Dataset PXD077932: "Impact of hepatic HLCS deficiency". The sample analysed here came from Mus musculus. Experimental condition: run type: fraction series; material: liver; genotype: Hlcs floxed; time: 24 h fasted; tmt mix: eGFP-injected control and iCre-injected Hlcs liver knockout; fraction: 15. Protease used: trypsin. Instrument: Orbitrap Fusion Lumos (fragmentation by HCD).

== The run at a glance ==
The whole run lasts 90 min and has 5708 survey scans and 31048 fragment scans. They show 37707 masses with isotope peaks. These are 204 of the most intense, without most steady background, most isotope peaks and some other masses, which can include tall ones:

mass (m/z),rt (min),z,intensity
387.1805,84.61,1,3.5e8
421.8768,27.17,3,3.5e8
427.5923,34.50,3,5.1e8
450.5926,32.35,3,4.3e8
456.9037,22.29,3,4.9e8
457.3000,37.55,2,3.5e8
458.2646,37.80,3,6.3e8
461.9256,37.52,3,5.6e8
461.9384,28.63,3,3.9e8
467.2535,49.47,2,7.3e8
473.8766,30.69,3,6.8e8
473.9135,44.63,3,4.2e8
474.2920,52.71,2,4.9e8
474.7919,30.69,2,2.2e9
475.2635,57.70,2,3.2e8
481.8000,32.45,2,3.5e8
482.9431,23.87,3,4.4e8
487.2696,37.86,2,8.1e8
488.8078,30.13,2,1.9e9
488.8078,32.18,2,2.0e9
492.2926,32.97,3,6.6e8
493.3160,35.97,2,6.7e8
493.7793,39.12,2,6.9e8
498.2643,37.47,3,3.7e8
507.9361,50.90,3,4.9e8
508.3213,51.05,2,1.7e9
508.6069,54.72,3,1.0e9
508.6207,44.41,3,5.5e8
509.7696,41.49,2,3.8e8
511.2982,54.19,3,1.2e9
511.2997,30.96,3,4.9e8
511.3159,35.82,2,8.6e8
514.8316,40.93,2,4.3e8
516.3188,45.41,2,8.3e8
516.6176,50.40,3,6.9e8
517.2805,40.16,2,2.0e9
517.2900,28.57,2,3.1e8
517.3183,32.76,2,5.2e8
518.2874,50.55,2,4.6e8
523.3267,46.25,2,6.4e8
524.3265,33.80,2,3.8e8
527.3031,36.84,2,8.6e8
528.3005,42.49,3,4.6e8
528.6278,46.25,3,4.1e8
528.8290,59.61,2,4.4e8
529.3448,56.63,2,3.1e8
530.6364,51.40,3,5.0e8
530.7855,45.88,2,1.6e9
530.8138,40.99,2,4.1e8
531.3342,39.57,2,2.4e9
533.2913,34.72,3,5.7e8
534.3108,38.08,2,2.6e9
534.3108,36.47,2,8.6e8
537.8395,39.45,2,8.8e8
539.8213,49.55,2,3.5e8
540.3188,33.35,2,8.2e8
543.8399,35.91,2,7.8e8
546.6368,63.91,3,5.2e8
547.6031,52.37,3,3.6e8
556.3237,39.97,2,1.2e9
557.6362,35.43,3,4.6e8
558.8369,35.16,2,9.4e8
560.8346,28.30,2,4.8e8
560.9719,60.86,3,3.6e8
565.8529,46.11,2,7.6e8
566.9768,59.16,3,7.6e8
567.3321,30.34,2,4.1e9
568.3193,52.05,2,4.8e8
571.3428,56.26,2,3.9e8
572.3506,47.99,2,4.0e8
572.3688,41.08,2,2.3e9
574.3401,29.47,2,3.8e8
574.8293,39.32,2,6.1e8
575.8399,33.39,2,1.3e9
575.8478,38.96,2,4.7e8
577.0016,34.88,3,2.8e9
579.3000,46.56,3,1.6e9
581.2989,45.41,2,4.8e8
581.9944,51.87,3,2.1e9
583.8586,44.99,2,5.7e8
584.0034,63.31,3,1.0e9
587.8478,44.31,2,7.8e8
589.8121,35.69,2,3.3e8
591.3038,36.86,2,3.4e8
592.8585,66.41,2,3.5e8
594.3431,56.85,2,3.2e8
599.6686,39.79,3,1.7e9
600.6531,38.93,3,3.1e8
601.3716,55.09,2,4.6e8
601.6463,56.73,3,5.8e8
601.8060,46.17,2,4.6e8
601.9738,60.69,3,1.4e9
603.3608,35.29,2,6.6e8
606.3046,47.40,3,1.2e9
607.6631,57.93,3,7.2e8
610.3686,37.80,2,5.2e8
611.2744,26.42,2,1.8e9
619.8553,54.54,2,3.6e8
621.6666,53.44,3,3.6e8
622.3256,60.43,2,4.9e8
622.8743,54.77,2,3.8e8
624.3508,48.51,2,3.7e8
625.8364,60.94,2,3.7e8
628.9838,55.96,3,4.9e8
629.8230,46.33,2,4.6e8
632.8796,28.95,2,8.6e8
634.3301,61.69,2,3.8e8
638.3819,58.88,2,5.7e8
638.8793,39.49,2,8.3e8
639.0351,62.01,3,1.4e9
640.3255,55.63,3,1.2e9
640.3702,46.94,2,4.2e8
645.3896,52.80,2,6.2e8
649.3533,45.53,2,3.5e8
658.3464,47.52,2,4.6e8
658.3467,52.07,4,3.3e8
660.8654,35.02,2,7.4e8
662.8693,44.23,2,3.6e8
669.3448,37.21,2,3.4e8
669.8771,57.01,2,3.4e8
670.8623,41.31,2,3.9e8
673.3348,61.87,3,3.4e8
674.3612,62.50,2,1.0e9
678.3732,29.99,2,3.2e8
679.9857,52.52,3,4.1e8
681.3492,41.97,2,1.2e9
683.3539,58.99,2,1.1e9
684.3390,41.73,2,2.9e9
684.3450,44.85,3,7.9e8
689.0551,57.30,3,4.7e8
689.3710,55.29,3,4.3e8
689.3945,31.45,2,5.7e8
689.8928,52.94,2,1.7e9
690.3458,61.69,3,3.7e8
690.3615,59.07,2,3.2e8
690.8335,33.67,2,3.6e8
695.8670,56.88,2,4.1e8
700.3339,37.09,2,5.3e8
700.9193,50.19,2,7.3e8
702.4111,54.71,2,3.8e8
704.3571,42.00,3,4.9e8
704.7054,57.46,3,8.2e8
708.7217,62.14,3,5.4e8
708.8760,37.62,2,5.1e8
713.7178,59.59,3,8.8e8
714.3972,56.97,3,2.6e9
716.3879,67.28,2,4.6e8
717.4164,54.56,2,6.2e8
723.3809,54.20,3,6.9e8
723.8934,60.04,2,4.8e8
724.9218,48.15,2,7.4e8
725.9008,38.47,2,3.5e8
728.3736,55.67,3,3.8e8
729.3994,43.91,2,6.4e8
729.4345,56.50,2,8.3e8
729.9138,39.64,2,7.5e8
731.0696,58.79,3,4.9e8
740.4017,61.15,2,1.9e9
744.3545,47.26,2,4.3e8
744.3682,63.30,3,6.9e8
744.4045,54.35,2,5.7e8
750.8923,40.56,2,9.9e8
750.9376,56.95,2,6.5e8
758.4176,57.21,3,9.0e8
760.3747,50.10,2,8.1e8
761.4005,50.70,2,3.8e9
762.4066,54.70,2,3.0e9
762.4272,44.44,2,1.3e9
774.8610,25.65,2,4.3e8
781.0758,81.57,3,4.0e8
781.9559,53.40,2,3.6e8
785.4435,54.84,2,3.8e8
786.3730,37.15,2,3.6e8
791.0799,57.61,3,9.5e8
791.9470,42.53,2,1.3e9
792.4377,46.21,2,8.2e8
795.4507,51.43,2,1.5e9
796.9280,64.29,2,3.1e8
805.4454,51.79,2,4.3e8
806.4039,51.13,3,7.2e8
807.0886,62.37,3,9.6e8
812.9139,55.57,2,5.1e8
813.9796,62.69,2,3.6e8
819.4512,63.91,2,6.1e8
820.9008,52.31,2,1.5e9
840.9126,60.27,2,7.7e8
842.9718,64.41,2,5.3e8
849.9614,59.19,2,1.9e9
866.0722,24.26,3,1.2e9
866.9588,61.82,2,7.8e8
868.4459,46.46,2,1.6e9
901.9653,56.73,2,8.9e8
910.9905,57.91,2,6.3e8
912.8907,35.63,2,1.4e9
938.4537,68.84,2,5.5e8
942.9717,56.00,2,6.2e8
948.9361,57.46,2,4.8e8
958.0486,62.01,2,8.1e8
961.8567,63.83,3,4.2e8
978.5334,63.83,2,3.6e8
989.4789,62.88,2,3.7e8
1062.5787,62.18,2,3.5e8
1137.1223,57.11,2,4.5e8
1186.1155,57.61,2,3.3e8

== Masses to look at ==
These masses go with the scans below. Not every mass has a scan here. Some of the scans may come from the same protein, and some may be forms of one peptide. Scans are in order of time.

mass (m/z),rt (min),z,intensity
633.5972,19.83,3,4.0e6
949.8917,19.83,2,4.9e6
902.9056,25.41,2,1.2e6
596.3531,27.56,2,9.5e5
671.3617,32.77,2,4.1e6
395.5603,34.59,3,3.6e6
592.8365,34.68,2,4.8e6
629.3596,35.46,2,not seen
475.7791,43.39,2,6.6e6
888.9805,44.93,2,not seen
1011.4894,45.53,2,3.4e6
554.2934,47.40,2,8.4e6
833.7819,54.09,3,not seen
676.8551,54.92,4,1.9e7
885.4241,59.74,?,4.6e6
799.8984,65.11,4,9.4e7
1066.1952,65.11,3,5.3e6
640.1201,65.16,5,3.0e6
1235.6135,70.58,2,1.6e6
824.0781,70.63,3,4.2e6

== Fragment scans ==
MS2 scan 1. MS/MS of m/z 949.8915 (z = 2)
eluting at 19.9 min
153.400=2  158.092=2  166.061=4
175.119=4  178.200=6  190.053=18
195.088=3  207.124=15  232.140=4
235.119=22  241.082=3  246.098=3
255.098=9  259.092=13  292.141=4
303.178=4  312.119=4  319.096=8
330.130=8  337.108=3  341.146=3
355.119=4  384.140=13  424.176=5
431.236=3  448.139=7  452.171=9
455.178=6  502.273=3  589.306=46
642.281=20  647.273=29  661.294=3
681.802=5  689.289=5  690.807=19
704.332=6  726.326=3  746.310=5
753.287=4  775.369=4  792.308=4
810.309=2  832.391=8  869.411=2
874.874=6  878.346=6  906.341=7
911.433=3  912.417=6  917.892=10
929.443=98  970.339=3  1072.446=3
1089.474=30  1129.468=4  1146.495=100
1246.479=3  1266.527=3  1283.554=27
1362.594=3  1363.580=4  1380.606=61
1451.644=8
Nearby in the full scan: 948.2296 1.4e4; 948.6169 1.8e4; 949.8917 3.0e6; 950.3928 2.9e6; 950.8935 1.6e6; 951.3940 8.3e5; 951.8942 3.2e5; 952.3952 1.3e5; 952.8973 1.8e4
Labelled peaks: 175.119 -> y1, 232.140 -> y2, 303.178 -> y3, 431.236 -> y4, 502.273 -> y5, 589.306 -> y6, 704.332 -> y7, 775.369 -> y8, 832.391 -> y9, 929.443 -> y10, 1089.474 -> y11, 1146.495 -> y12, 1283.554 -> y13, 642.281 -> y13(2+), 1380.606 -> y14, 690.807 -> y14(2+), 1451.644 -> y15, 726.326 -> y15(2+), 190.053 -> b1, 319.096 -> b2, 448.139 -> b3, 753.287 -> b6, 810.309 -> b7, 970.339 -> b8, 158.092 -> y1-NH3, 911.433 -> y10-H2O, 912.417 -> y10-NH3, 1072.446 -> y11-NH3, 1129.468 -> y12-NH3, 1266.527 -> y13-NH3, 1362.594 -> y14-H2O, 1363.580 -> y14-NH3, 681.802 -> y14-H2O(2+), 255.098 -> b2-CH4SO, 384.140 -> b3-CH4SO, 455.178 -> b4-CH4SO, 689.289 -> b6-CH4SO, 746.310 -> b7-CH4SO, 906.341 -> b8-CH4SO, 1246.479 -> b12-CH4SO, 917.892 -> precursor-CH4SO(2+), 195.088 -> int. HG, 207.124 -> int. PH-CO, 235.119 -> int. PH, 241.082 -> int. EE-H2O, 259.092 -> int. EE, 292.141 -> int. PHG, 312.119 -> int. EEA-H2O, 330.130 -> int. EEA, 341.146 -> int. PGAD, 355.119 -> int. HGC[Carbamidomethyl], 452.171 -> int. PHGC[Carbamidomethyl]
Plausible peptides:
#1 [Acetyl]-M[Oxidation]EEAPHGC[Carbamidomethyl]PGADSAQAGR - secure, 99%
Source protein: Cytosolic Fe-S cluster assembly factor NUBP1 (Nubp1, Q9R060)

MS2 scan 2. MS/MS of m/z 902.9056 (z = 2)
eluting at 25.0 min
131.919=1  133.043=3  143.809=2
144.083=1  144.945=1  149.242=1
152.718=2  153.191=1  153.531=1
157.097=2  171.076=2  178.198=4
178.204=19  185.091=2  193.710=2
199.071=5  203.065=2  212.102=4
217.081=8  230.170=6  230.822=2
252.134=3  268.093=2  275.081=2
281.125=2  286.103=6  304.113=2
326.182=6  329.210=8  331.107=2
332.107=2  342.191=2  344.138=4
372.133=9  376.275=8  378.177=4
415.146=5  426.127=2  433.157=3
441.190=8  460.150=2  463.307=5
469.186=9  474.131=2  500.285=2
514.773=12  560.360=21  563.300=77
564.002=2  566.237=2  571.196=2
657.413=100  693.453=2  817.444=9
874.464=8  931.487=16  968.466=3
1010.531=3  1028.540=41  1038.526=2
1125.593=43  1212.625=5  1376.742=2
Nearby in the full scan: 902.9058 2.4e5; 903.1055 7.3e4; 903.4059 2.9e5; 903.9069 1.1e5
Labelled peaks: 376.275 -> y1, 463.307 -> y2, 560.360 -> y3, 657.413 -> y4, 817.444 -> y5, 874.464 -> y6, 931.487 -> y7, 1028.540 -> y8, 514.773 -> y8(2+), 1125.593 -> y9, 563.300 -> y9(2+), 1212.625 -> y10, 217.081 -> b2, 304.113 -> b3, 433.157 -> b4, 1010.531 -> y8-H2O, 199.071 -> b2-H2O, 286.103 -> b3-H2O, 415.146 -> b4-H2O, 157.097 -> int. SP-CO, 185.091 -> int. SP, 203.065 -> int. DS, 212.102 -> int. PGG, 252.134 -> int. PPG, 275.081 -> int. GGC[Carbamidomethyl], 332.107 -> int. DSE, 372.133 -> int. PGGC[Carbamidomethyl], 469.186 -> int. PPGGC[Carbamidomethyl], 566.237 -> int. PPGGC[Carbamidomethyl]P, 133.043 -> imm C(cam), 230.170 -> cleaved tag
Plausible peptides:
#1 TDSEC[Carbamidomethyl]SPPGGC[Carbamidomethyl]PPSK[TMT6plex] - secure, 99%
Source protein: Chloride channel CLIC-like protein 1 (Clcc1, Q99LI2)

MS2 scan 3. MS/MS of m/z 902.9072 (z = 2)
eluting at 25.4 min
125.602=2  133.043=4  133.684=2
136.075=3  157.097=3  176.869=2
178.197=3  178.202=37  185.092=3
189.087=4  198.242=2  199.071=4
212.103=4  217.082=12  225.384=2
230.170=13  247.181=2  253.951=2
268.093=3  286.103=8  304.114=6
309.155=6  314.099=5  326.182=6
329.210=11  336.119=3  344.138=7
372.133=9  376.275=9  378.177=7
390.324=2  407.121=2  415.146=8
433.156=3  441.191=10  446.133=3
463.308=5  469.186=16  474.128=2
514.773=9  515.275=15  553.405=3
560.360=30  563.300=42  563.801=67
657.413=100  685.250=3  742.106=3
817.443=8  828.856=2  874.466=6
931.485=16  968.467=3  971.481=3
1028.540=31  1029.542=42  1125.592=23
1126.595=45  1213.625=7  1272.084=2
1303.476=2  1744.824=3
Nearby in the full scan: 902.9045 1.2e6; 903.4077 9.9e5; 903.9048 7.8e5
Same precursor as scan 2 and at about the same time. Shared peaks include scan 2's y4, y5, y6, y7, y8, y8(2+), y9 and y9(2+).
Labelled peaks: 376.275 -> y1, 463.308 -> y2, 560.360 -> y3, 657.413 -> y4, 817.443 -> y5, 874.466 -> y6, 931.485 -> y7, 1028.540 -> y8, 514.773 -> y8(2+), 1125.592 -> y9, 563.300 -> y9(2+), 217.082 -> b2, 304.114 -> b3, 433.156 -> b4, 199.071 -> b2-H2O, 286.103 -> b3-H2O, 415.146 -> b4-H2O, 189.087 -> a2, 157.097 -> int. SP-CO, 185.092 -> int. SP, 212.103 -> int. PGG, 309.155 -> int. PPGG, 372.133 -> int. PGGC[Carbamidomethyl], 469.186 -> int. PPGGC[Carbamidomethyl], 133.043 -> imm C(cam), 230.170 -> cleaved tag
Plausible peptides:
#1 TDSEC[Carbamidomethyl]SPPGGC[Carbamidomethyl]PPSK[TMT6plex] - secure, 99%
Source protein: Chloride channel CLIC-like protein 1 (Clcc1, Q99LI2)

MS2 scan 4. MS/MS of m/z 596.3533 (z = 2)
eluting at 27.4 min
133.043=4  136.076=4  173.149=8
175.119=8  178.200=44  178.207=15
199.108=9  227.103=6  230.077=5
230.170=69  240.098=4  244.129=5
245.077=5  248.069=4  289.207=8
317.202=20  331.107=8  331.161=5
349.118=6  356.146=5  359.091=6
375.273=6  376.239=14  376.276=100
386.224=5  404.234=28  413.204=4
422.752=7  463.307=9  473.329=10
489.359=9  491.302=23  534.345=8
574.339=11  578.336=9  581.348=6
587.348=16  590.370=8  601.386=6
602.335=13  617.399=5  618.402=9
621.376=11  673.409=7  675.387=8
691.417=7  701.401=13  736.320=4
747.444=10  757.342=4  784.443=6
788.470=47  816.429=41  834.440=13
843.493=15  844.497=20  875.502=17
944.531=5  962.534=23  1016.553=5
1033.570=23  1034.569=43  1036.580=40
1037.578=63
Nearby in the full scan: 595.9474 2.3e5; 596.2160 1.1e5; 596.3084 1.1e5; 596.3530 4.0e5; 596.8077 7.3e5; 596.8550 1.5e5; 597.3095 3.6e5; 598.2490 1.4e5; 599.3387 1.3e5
Labelled peaks: 376.276 -> y1, 491.302 -> y2, 590.370 -> y3, 691.417 -> y4, 788.470 -> y5, 875.502 -> y6, 317.202 -> b1, 404.234 -> b2, 602.335 -> b4, 701.401 -> b5, 816.429 -> b6, 673.409 -> y4-H2O, 386.224 -> b2-H2O, 289.207 -> a1, 376.239 -> a2, 574.339 -> a4, 587.348 -> precursor-H2O(2+), 413.204 -> int. PTVD, 230.170 -> cleaved tag
Plausible peptides:
#1 [TMT6plex]-SSPTVDK[TMT6plex] - secure, 99%
Source protein: Chloride channel CLIC-like protein 1 (Clcc1, Q99LI2)

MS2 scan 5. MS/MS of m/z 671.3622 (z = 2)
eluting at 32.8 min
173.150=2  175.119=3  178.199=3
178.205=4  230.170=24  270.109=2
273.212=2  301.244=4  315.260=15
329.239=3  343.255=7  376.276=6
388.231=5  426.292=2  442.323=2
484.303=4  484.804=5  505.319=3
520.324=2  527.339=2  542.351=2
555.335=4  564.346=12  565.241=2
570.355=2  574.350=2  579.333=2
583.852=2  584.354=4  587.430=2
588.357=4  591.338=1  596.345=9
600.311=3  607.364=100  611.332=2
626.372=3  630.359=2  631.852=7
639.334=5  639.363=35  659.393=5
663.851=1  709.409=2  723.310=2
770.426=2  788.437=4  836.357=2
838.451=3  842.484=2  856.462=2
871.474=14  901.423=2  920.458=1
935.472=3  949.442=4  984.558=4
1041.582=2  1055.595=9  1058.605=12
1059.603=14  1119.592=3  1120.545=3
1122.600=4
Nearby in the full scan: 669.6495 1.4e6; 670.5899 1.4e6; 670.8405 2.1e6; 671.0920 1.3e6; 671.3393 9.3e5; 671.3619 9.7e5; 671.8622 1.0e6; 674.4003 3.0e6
Labelled peaks: 376.276 -> y1, 505.319 -> y2, 343.255 -> b1, 588.357 -> y3-CH4SO, 659.393 -> y4-CH4SO, 788.437 -> y5-CH4SO, 935.472 -> y6-CH4SO, 426.292 -> b2-CH4SO, 555.335 -> b3-CH4SO, 626.372 -> b4-CH4SO, 315.260 -> a1, 591.338 -> a3, 639.363 -> precursor-CH4SO(2+), 230.170 -> cleaved tag
Plausible peptides:
#1 [TMT6plex]-IM[Oxidation]EAM[Oxidation]EK[TMT6plex] - probable, 90%
Source protein: Peptidyl-prolyl cis-trans isomerase NIMA-interacting 4 (Pin4, Q9CWW6)

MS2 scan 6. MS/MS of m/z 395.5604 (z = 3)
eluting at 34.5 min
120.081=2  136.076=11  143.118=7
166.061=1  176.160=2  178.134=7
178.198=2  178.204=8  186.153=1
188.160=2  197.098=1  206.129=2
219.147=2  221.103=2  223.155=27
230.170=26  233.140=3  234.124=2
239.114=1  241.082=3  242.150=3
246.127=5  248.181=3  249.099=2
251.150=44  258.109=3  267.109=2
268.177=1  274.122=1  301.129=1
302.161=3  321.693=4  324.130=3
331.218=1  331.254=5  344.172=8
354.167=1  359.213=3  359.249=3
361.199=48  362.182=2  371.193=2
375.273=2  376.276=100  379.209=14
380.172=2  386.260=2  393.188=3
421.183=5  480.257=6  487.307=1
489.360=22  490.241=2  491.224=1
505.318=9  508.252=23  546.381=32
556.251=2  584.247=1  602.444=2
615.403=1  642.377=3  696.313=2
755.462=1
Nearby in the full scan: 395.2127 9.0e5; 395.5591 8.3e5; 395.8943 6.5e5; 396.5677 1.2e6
Labelled peaks: 376.276 -> y1, 489.360 -> y2, 546.381 -> y3, 251.150 -> b2, 379.209 -> b3, 508.252 -> b4, 696.313 -> b6, 359.249 -> y1-NH3, 233.140 -> b2-H2O, 361.199 -> b3-H2O, 362.182 -> b3-NH3, 490.241 -> b4-H2O, 491.224 -> b4-NH3, 223.155 -> a2, 480.257 -> a4, 242.150 -> int. LQ, 258.109 -> int. QE, 371.193 -> int. LQE, 230.170 -> cleaved tag
Plausible peptides:
#1 HLQEMGLK[TMT6plex] - secure, 99%
Source protein: Alanine--glyoxylate aminotransferase (Agxt, O35423)

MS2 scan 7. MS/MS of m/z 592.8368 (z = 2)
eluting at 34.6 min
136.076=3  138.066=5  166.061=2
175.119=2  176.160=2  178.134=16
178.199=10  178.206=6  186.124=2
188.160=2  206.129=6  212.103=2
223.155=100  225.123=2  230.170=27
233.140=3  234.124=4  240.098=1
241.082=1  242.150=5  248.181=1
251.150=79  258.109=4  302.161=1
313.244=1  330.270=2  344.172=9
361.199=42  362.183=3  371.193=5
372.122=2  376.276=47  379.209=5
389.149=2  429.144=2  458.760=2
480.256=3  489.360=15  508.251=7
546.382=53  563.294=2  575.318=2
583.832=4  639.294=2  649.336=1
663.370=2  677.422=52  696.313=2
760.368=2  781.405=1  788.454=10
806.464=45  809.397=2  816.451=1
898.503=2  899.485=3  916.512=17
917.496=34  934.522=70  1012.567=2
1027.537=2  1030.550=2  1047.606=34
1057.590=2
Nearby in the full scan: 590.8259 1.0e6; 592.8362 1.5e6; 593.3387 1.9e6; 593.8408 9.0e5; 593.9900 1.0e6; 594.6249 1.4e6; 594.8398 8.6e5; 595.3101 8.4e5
Same neutral mass as scan 6, in a different charge state and at about the same time. Shared peaks include scan 6's b2, b3, b4, b6, y1, y2 and y3.
Labelled peaks: 376.276 -> y1, 489.360 -> y2, 546.382 -> y3, 677.422 -> y4, 806.464 -> y5, 934.522 -> y6, 1047.606 -> y7, 251.150 -> b2, 379.209 -> b3, 508.251 -> b4, 639.294 -> b5, 696.313 -> b6, 809.397 -> b7, 788.454 -> y5-H2O, 916.512 -> y6-H2O, 917.496 -> y6-NH3, 458.760 -> y6-H2O(2+), 233.140 -> b2-H2O, 361.199 -> b3-H2O, 362.183 -> b3-NH3, 223.155 -> a2, 480.256 -> a4, 781.405 -> a7, 583.832 -> precursor-H2O(2+), 240.098 -> int. QE-H2O, 242.150 -> int. LQ, 258.109 -> int. QE, 371.193 -> int. LQE, 389.149 -> int. QEM, 230.170 -> cleaved tag
Plausible peptides:
#1 HLQEMGLK[TMT6plex] - secure, 99%
Source protein: Alanine--glyoxylate aminotransferase (Agxt, O35423)

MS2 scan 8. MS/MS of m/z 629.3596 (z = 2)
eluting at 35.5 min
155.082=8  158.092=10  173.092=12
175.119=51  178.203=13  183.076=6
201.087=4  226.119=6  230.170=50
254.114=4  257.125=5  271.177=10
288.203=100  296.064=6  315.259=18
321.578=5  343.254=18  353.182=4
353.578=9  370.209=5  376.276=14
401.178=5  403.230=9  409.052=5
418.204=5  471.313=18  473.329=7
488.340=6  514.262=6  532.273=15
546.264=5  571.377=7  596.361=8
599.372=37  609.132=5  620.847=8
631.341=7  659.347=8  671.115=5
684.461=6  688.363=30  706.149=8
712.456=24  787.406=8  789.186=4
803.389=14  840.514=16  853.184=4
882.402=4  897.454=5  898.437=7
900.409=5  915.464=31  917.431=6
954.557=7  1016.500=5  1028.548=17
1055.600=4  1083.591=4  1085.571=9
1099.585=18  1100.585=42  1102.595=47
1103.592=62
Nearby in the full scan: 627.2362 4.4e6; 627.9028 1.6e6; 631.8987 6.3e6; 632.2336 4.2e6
Labelled peaks: 175.119 -> y1, 418.204 -> y3, 546.264 -> y4, 659.347 -> y5, 787.406 -> y6, 915.464 -> y7, 343.254 -> b1, 471.313 -> b2, 599.372 -> b3, 712.456 -> b4, 840.514 -> b5, 954.557 -> b6, 1083.591 -> b7, 158.092 -> y1-NH3, 401.178 -> y3-NH3, 897.454 -> y7-H2O, 898.437 -> y7-NH3, 315.259 -> a1, 571.377 -> a3, 684.461 -> a4, 1055.600 -> a7, 620.847 -> precursor-NH3(2+), 370.209 -> int. QQL, 230.170 -> cleaved tag
Plausible peptides:
#1 [TMT6plex]-IQQLQNER - secure, 99%
Source protein: Required for excision 1-B domain-containing protein (Rex1bd, Q9CYZ6)

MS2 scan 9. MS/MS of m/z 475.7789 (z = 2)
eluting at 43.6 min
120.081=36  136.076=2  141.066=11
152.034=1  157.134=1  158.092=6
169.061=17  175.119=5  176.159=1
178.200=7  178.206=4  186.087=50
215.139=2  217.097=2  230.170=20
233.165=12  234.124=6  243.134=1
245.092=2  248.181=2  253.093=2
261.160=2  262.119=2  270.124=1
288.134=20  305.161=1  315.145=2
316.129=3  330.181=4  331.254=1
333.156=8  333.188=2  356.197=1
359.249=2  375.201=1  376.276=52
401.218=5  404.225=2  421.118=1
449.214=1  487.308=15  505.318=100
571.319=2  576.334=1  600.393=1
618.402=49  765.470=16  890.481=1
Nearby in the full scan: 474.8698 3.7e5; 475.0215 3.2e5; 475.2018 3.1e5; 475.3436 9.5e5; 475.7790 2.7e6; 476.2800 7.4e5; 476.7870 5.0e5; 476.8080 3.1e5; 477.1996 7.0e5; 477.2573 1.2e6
Labelled peaks: no assignments
Plausible peptides: none found

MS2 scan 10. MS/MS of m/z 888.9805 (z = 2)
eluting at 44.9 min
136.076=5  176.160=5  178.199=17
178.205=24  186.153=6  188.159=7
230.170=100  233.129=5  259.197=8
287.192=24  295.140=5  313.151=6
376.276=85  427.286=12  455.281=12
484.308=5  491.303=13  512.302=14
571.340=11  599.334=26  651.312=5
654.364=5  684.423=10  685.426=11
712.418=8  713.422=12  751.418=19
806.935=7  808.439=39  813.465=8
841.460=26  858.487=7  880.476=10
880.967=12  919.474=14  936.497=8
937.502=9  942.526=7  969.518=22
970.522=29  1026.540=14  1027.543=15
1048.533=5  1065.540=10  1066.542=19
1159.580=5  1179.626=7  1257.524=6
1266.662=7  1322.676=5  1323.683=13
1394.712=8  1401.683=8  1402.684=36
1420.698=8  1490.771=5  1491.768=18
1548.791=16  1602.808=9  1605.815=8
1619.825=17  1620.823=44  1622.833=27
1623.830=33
Labelled peaks: 376.276 -> y1, 491.303 -> y2, 654.364 -> y3, 751.418 -> y4, 808.439 -> y5, 936.497 -> y6, 1065.540 -> y7, 1322.676 -> y10, 1490.771 -> y12, 287.192 -> b1, 455.281 -> b3, 512.302 -> b4, 599.334 -> b5, 712.418 -> b6, 841.460 -> b7, 969.518 -> b8, 1026.540 -> b9, 1401.683 -> b12, 919.474 -> y6-NH3, 259.197 -> a1, 427.286 -> a3, 484.308 -> a4, 571.340 -> a5, 684.423 -> a6, 813.465 -> a7, 313.151 -> int. PAGS, 136.076 -> imm Y, 230.170 -> cleaved tag, 937.502 -> y6 13C, 1027.543 -> b9 13C
Plausible peptides:
#1 [TMT6plex]-GPAGSIEQGPYDK[TMT6plex] - secure, 99%
Source protein: Chloride channel CLIC-like protein 1 (Clcc1, Q99LI2)

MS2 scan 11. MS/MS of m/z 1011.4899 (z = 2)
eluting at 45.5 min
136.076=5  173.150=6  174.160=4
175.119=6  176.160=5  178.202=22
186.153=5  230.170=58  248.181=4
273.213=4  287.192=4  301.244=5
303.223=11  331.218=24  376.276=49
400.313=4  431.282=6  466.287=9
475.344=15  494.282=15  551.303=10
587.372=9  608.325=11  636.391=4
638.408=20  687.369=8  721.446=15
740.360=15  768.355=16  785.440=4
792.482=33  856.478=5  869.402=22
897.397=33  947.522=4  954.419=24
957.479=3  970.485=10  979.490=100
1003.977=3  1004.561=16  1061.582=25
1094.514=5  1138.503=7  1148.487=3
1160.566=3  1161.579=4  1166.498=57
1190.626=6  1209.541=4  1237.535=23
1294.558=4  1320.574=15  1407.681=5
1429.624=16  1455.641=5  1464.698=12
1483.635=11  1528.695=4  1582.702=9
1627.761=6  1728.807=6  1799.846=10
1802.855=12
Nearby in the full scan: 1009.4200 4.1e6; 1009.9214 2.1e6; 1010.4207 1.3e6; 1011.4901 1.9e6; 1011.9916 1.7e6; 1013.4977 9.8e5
Labelled peaks: 376.276 -> y1, 475.344 -> y2, 638.408 -> y3, 785.440 -> y4, 856.478 -> y5, 1528.695 -> y12, 331.218 -> b1, 494.282 -> b2, 551.303 -> b3, 608.325 -> b4, 768.355 -> b5, 897.397 -> b6, 954.419 -> b7, 1166.498 -> b9, 1237.535 -> b10, 721.446 -> y4-CH4SO, 792.482 -> y5-CH4SO, 1004.561 -> y7-CH4SO, 1061.582 -> y8-CH4SO, 1190.626 -> y9-CH4SO, 1407.681 -> y11-CH4SO, 1464.698 -> y12-CH4SO, 1627.761 -> y13-CH4SO, 1148.487 -> b9-H2O, 1320.574 -> b11-CH4SO, 1483.635 -> b12-CH4SO, 1582.702 -> b13-CH4SO, 303.223 -> a1, 466.287 -> a2, 740.360 -> a5, 869.402 -> a6, 1138.503 -> a9, 1209.541 -> a10, 979.490 -> precursor-CH4SO(2+), 136.076 -> imm Y, 230.170 -> cleaved tag
Plausible peptides:
#1 [TMT6plex]-TYGGC[Carbamidomethyl]EGPDAM[Oxidation]YVK[TMT6plex] - secure, 99%
Source protein: Elongin-C (Eloc, P83940)

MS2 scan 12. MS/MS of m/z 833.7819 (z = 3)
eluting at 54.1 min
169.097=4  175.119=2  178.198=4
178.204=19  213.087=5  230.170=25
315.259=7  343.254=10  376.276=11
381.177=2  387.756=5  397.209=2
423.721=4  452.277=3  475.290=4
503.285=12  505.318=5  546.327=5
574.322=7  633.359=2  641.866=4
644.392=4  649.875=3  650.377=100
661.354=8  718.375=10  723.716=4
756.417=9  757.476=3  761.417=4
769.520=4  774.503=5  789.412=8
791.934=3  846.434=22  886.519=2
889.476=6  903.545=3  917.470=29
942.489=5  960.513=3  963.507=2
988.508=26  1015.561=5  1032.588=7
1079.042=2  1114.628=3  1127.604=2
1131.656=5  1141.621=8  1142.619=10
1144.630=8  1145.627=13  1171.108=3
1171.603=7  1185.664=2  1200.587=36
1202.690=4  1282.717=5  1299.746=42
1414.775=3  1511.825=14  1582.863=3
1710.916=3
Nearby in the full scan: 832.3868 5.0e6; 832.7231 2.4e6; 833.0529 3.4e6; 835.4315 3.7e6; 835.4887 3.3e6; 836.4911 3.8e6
Labelled peaks: 376.276 -> y1, 505.318 -> y2, 774.503 -> y4, 387.756 -> y4(2+), 903.545 -> y5, 452.277 -> y5(2+), 1032.588 -> y6, 1131.656 -> y7, 1202.690 -> y8, 1299.746 -> y9, 650.377 -> y9(2+), 1414.775 -> y10, 1511.825 -> y11, 756.417 -> y11(2+), 1582.863 -> y12, 791.934 -> y12(2+), 1710.916 -> y14, 963.507 -> y17(2+), 1079.042 -> y19(2+), 343.254 -> b1, 503.285 -> b2, 574.322 -> b3, 661.354 -> b4, 718.375 -> b5, 789.412 -> b6, 846.434 -> b7, 917.470 -> b8, 988.508 -> b9, 1200.587 -> b11, 644.392 -> y3-NH3, 757.476 -> y4-NH3, 886.519 -> y5-NH3, 1015.561 -> y6-NH3, 1114.628 -> y7-NH3, 1185.664 -> y8-NH3, 1282.717 -> y9-NH3, 641.866 -> y9-NH3(2+), 315.259 -> a1, 475.290 -> a2, 546.327 -> a3, 633.359 -> a4, 761.417 -> a6, 889.476 -> a8, 960.513 -> a9, 169.097 -> int. AP, 213.087 -> int. PD, 381.177 -> int. APDP, 397.209 -> int. PAVE, 230.170 -> cleaved tag
Plausible peptides:
#1 [TMT6plex]-LC[Carbamidomethyl]ASGAGAAPDPAVEEIREK[TMT6plex] - secure, 99%
Source protein: Cytosolic Fe-S cluster assembly factor NUBP1 (Nubp1, Q9R060)

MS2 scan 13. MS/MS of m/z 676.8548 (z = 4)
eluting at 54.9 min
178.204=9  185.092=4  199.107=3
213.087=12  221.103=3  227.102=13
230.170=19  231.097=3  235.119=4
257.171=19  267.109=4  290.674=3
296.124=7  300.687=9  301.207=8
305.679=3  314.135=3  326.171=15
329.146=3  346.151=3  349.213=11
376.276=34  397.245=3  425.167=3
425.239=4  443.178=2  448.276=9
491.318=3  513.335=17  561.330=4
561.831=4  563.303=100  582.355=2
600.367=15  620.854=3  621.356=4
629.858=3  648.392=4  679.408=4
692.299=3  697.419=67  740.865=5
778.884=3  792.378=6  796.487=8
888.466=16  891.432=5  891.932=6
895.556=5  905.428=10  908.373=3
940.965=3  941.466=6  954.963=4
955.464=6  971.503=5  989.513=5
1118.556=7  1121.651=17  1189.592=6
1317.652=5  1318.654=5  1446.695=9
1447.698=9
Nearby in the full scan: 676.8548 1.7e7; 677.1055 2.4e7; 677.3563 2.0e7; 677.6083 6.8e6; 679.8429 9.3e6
Labelled peaks: 376.276 -> y1, 513.335 -> y2, 257.171 -> y2(2+), 600.367 -> y3, 300.687 -> y3(2+), 697.419 -> y4, 349.213 -> y4(2+), 796.487 -> y5, 895.556 -> y6, 1121.651 -> y8, 561.330 -> y8(2+), 629.858 -> y9(2+), 301.207 -> b1, 448.276 -> b2, 563.303 -> b3, 888.466 -> b6, 989.513 -> b7, 1118.556 -> b8, 1189.592 -> b9, 1317.652 -> b10, 1446.695 -> b11, 792.378 -> b12(2+), 905.428 -> b14(2+), 954.963 -> b15(2+), 582.355 -> y3-H2O, 679.408 -> y4-H2O, 620.854 -> y9-H2O(2+), 971.503 -> b7-H2O, 185.092 -> int. PS, 199.107 -> int. PE-CO, 213.087 -> int. PD, 227.102 -> int. PE, 231.097 -> int. TE, 235.119 -> int. HP, 267.109 -> int. EH, 296.124 -> int. PDT-H2O, 314.135 -> int. PDT, 326.171 -> int. DLP, 329.146 -> int. EAQ, 425.239 -> int. PEVV, 443.178 -> int. PDTE, 230.170 -> cleaved tag, 561.831 -> y8(2+) 13C, 621.356 -> y9-H2O(2+) 13C, 955.464 -> b15(2+) 13C, 1318.654 -> b10 13C, 1447.698 -> b11 13C
Plausible peptides:
#1 [TMT6plex]-AFDLPDTEAQEHPEVVPSHK[TMT6plex] - secure, 99%
Source protein: Chloride channel CLIC-like protein 1 (Clcc1, Q99LI2)

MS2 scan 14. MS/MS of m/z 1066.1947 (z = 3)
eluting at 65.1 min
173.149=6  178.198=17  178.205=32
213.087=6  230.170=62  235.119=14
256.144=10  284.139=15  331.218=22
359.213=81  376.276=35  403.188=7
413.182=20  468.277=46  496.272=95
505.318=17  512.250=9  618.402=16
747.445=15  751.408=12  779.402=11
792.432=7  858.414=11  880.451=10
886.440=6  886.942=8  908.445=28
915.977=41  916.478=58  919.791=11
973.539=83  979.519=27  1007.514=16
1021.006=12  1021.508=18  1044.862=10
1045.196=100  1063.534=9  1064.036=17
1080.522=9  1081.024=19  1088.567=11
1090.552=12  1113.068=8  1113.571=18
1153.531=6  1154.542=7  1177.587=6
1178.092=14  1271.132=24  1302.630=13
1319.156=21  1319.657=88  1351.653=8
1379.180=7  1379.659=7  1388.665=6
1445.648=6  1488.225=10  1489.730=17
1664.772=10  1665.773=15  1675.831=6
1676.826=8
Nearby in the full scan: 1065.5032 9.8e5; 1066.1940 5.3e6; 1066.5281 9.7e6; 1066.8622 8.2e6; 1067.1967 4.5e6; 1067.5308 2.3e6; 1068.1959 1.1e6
Labelled peaks: 376.276 -> y1, 505.318 -> y2, 618.402 -> y3, 747.445 -> y4, 973.539 -> y6, 1088.567 -> y7, 915.977 -> y12(2+), 1302.630 -> y18(2+), 359.213 -> b1, 496.272 -> b2, 779.402 -> b4, 908.445 -> b5, 1007.514 -> b6, 1154.542 -> b7, 1090.552 -> b7-CH4SO, 331.218 -> a1, 468.277 -> a2, 751.408 -> a4, 880.451 -> a5, 979.519 -> a6, 1044.862 -> precursor-CH4SO(3+), 413.182 -> int. PWE, 512.250 -> int. PWEV, 230.170 -> cleaved tag, 916.478 -> y12(2+) 13C
Plausible peptides:
#1 [TMT6plex]-EHPWEVM[Oxidation]PDLYFYRDPEEIEK[TMT6plex] - secure, 99%
Source protein: Small ribosomal subunit protein uS2 (Rpsa, P14206)

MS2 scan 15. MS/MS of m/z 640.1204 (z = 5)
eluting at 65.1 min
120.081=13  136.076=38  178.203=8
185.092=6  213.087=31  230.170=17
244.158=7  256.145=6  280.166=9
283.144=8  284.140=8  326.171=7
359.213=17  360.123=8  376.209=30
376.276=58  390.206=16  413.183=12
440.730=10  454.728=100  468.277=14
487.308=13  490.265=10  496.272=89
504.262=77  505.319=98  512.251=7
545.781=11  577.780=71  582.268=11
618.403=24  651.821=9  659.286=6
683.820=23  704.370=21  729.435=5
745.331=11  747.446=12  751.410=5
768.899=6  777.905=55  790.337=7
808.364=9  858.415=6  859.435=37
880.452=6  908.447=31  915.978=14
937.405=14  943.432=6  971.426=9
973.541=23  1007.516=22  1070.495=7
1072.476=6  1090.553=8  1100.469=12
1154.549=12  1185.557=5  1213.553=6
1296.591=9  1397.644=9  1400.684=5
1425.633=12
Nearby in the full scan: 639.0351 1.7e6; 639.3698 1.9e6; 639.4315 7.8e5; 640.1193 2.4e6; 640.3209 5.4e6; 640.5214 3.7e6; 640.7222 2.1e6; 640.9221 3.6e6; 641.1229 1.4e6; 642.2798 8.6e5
The same neutral mass as scan 14, in a different charge state and at about the same time. Shared peaks include scan 14's b6, b7, y1, y2, y3, y4, y6 and y12(2+).
Labelled peaks: 376.276 -> y1, 505.319 -> y2, 618.403 -> y3, 747.446 -> y4, 973.541 -> y6, 704.370 -> y9(2+), 777.905 -> y10(2+), 859.435 -> y11(2+), 915.978 -> y12(2+), 359.213 -> b1, 496.272 -> b2, 390.206 -> b4(2+), 908.447 -> b5, 454.728 -> b5(2+), 1007.516 -> b6, 504.262 -> b6(2+), 1154.549 -> b7, 577.780 -> b7(2+), 683.820 -> b9(2+), 487.308 -> y2-H2O, 244.158 -> y2-H2O(2+), 729.435 -> y4-H2O, 768.899 -> y10-H2O(2+), 1090.553 -> b7-CH4SO, 468.277 -> a2, 880.452 -> a5, 185.092 -> int. PD-CO, 213.087 -> int. PD, 256.145 -> int. PW-CO, 284.140 -> int. PW, 326.171 -> int. PDL, 360.123 -> int. M[Oxidation]PD, 413.183 -> int. PWE, 512.251 -> int. PWEV, 582.268 -> int. FYRD, 659.286 -> int. PWEVM[Oxidation], 120.081 -> imm F, 136.076 -> imm Y, 230.170 -> cleaved tag
Plausible peptides:
#1 [TMT6plex]-EHPWEVM[Oxidation]PDLYFYRDPEEIEK[TMT6plex] - secure, 99%
Source protein: Small ribosomal subunit protein uS2 (Rpsa, P14206)

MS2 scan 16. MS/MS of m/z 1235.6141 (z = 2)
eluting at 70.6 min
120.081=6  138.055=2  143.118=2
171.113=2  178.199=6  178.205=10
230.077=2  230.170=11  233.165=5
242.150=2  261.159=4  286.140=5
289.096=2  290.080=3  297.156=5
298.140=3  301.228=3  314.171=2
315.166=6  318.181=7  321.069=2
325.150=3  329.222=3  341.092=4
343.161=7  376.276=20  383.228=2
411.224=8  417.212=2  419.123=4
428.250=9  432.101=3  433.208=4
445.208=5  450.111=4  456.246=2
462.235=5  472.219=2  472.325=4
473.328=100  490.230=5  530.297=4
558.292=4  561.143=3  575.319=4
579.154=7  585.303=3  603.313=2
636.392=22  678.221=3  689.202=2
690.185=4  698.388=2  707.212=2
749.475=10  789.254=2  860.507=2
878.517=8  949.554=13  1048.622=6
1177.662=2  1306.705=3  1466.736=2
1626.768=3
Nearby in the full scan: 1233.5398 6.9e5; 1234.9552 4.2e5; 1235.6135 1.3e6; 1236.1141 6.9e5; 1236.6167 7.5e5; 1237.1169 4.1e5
Labelled peaks: 376.276 -> y1, 473.328 -> y2, 636.392 -> y3, 749.475 -> y4, 878.517 -> y5, 949.554 -> y6, 1048.622 -> y7, 1177.662 -> y8, 1306.705 -> y9, 1466.736 -> y10, 1626.768 -> y11, 171.113 -> b2, 286.140 -> b3, 343.161 -> b4, 456.246 -> b5, 603.313 -> b6, 860.507 -> y5-H2O, 325.150 -> b4-H2O, 585.303 -> b6-H2O, 698.388 -> b7-H2O, 143.118 -> a2, 315.166 -> a4, 428.250 -> a5, 575.319 -> a6, 230.077 -> int. GDG, 233.165 -> int. LF-CO, 242.150 -> int. LQ, 261.159 -> int. LF, 289.096 -> int. QC[Carbamidomethyl], 290.080 -> int. C[Carbamidomethyl]E, 314.171 -> int. AEL, 318.181 -> int. GLF, 321.069 -> int. C[Carbamidomethyl]C[Carbamidomethyl], 419.123 -> int. C[Carbamidomethyl]EE, 432.101 -> int. C[Carbamidomethyl]C[Carbamidomethyl]E-H2O, 433.208 -> int. DGLF, 450.111 -> int. C[Carbamidomethyl]C[Carbamidomethyl]E, 579.154 -> int. C[Carbamidomethyl]C[Carbamidomethyl]EE, 120.081 -> imm F, 230.170 -> cleaved tag
Plausible peptides:
#1 LGDGLFLQC[Carbamidomethyl]C[Carbamidomethyl]EEVAELYPK[TMT6plex] - secure, 99%
Source protein: Isocitrate dehydrogenase [NAD] subunit, mitochondrial (Idh3b, Q91VA7)

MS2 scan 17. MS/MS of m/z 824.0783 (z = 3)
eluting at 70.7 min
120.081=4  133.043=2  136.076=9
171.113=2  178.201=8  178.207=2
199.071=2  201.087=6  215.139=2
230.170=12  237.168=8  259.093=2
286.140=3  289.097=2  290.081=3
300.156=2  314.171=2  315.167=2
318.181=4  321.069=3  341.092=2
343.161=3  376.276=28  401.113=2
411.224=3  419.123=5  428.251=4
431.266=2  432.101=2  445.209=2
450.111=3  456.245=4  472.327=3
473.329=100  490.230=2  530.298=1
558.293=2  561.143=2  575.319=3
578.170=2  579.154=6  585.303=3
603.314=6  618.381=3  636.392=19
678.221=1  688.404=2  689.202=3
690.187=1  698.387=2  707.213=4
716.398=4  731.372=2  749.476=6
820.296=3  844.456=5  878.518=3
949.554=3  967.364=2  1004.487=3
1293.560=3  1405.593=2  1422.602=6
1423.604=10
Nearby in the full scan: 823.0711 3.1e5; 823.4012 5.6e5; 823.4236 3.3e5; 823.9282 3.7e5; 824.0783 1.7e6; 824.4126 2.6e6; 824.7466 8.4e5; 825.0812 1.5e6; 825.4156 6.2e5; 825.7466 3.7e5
The same neutral mass as scan 16, at another charge and at about the same time. Shared peaks include that scan's b5, b6, y1, y2, y3, y4, y5 and y6.
Labelled peaks: 376.276 -> y1, 473.329 -> y2, 237.168 -> y2(2+), 636.392 -> y3, 749.476 -> y4, 878.518 -> y5, 949.554 -> y6, 171.113 -> b2, 286.140 -> b3, 343.161 -> b4, 456.245 -> b5, 603.314 -> b6, 716.398 -> b7, 844.456 -> b8, 1004.487 -> b9, 1293.560 -> b11, 1422.602 -> b12, 618.381 -> y3-H2O, 585.303 -> b6-H2O, 698.387 -> b7-H2O, 315.167 -> a4, 428.251 -> a5, 575.319 -> a6, 688.404 -> a7, 201.087 -> int. AE, 259.093 -> int. EE, 289.097 -> int. QC[Carbamidomethyl], 290.081 -> int. C[Carbamidomethyl]E, 300.156 -> int. EVA, 314.171 -> int. AEL, 318.181 -> int. GLF, 321.069 -> int. C[Carbamidomethyl]C[Carbamidomethyl], 401.113 -> int. C[Carbamidomethyl]EE-H2O, 419.123 -> int. C[Carbamidomethyl]EE, 431.266 -> int. GLFL, 432.101 -> int. C[Carbamidomethyl]C[Carbamidomethyl]E-H2O, 450.111 -> int. C[Carbamidomethyl]C[Carbamidomethyl]E, 578.170 -> int. QC[Carbamidomethyl]C[Carbamidomethyl]E, 579.154 -> int. C[Carbamidomethyl]C[Carbamidomethyl]EE, 120.081 -> imm F, 133.043 -> imm C(cam), 136.076 -> imm Y, 230.170 -> cleaved tag, 1423.604 -> b12 13C
Plausible peptides:
#1 LGDGLFLQC[Carbamidomethyl]C[Carbamidomethyl]EEVAELYPK[TMT6plex] - secure, 99%
Source protein: Isocitrate dehydrogenase [NAD] subunit, mitochondrial (Idh3b, Q91VA7)

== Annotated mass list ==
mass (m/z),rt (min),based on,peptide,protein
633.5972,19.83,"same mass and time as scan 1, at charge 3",[Acetyl]-M[Oxidation]EEAPHGC[Carbamidomethyl]PGADSAQAGR,Nubp1
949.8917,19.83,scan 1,[Acetyl]-M[Oxidation]EEAPHGC[Carbamidomethyl]PGADSAQAGR,Nubp1
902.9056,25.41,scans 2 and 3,TDSEC[Carbamidomethyl]SPPGGC[Carbamidomethyl]PPSK[TMT6plex],Clcc1
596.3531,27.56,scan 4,[TMT6plex]-SSPTVDK[TMT6plex],Clcc1
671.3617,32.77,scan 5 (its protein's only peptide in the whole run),[TMT6plex]-IM[Oxidation]EAM[Oxidation]EK[TMT6plex],Pin4 (rests on one peptide)
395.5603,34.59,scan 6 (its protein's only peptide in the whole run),HLQEMGLK[TMT6plex],Agxt (rests on one peptide)
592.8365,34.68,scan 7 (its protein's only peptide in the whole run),HLQEMGLK[TMT6plex],Agxt (rests on one peptide)
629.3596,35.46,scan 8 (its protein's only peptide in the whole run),[TMT6plex]-IQQLQNER,Rex1bd (rests on one peptide)
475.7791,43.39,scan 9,not assigned,-
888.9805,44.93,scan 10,[TMT6plex]-GPAGSIEQGPYDK[TMT6plex],Clcc1
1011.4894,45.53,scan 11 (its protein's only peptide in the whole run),[TMT6plex]-TYGGC[Carbamidomethyl]EGPDAM[Oxidation]YVK[TMT6plex],Eloc (rests on one peptide)
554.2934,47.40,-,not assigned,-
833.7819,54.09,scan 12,[TMT6plex]-LC[Carbamidomethyl]ASGAGAAPDPAVEEIREK[TMT6plex],Nubp1
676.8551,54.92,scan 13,[TMT6plex]-AFDLPDTEAQEHPEVVPSHK[TMT6plex],Clcc1
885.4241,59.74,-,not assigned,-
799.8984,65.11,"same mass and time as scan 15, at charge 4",[TMT6plex]-EHPWEVM[Oxidation]PDLYFYRDPEEIEK[TMT6plex],Rpsa
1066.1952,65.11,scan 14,[TMT6plex]-EHPWEVM[Oxidation]PDLYFYRDPEEIEK[TMT6plex],Rpsa
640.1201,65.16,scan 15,[TMT6plex]-EHPWEVM[Oxidation]PDLYFYRDPEEIEK[TMT6plex],Rpsa
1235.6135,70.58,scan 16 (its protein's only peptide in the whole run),LGDGLFLQC[Carbamidomethyl]C[Carbamidomethyl]EEVAELYPK[TMT6plex],Idh3b (rests on one peptide)
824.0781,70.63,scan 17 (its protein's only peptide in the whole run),LGDGLFLQC[Carbamidomethyl]C[Carbamidomethyl]EEVAELYPK[TMT6plex],Idh3b (rests on one peptide)

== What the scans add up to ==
- Scans 1 and 12: 2 peptides of Cytosolic Fe-S cluster assembly factor NUBP1 (Nubp1, Q9R060). These scans cover residues 1-18 and 30-49 of its 320 residues.
- Scans 2, 3, 4, 10 and 13: 4 peptides of Chloride channel CLIC-like protein 1 (Clcc1, Q99LI2). These scans cover residues 402-414, 439-458, 497-503 and 508-522 of its 539 residues.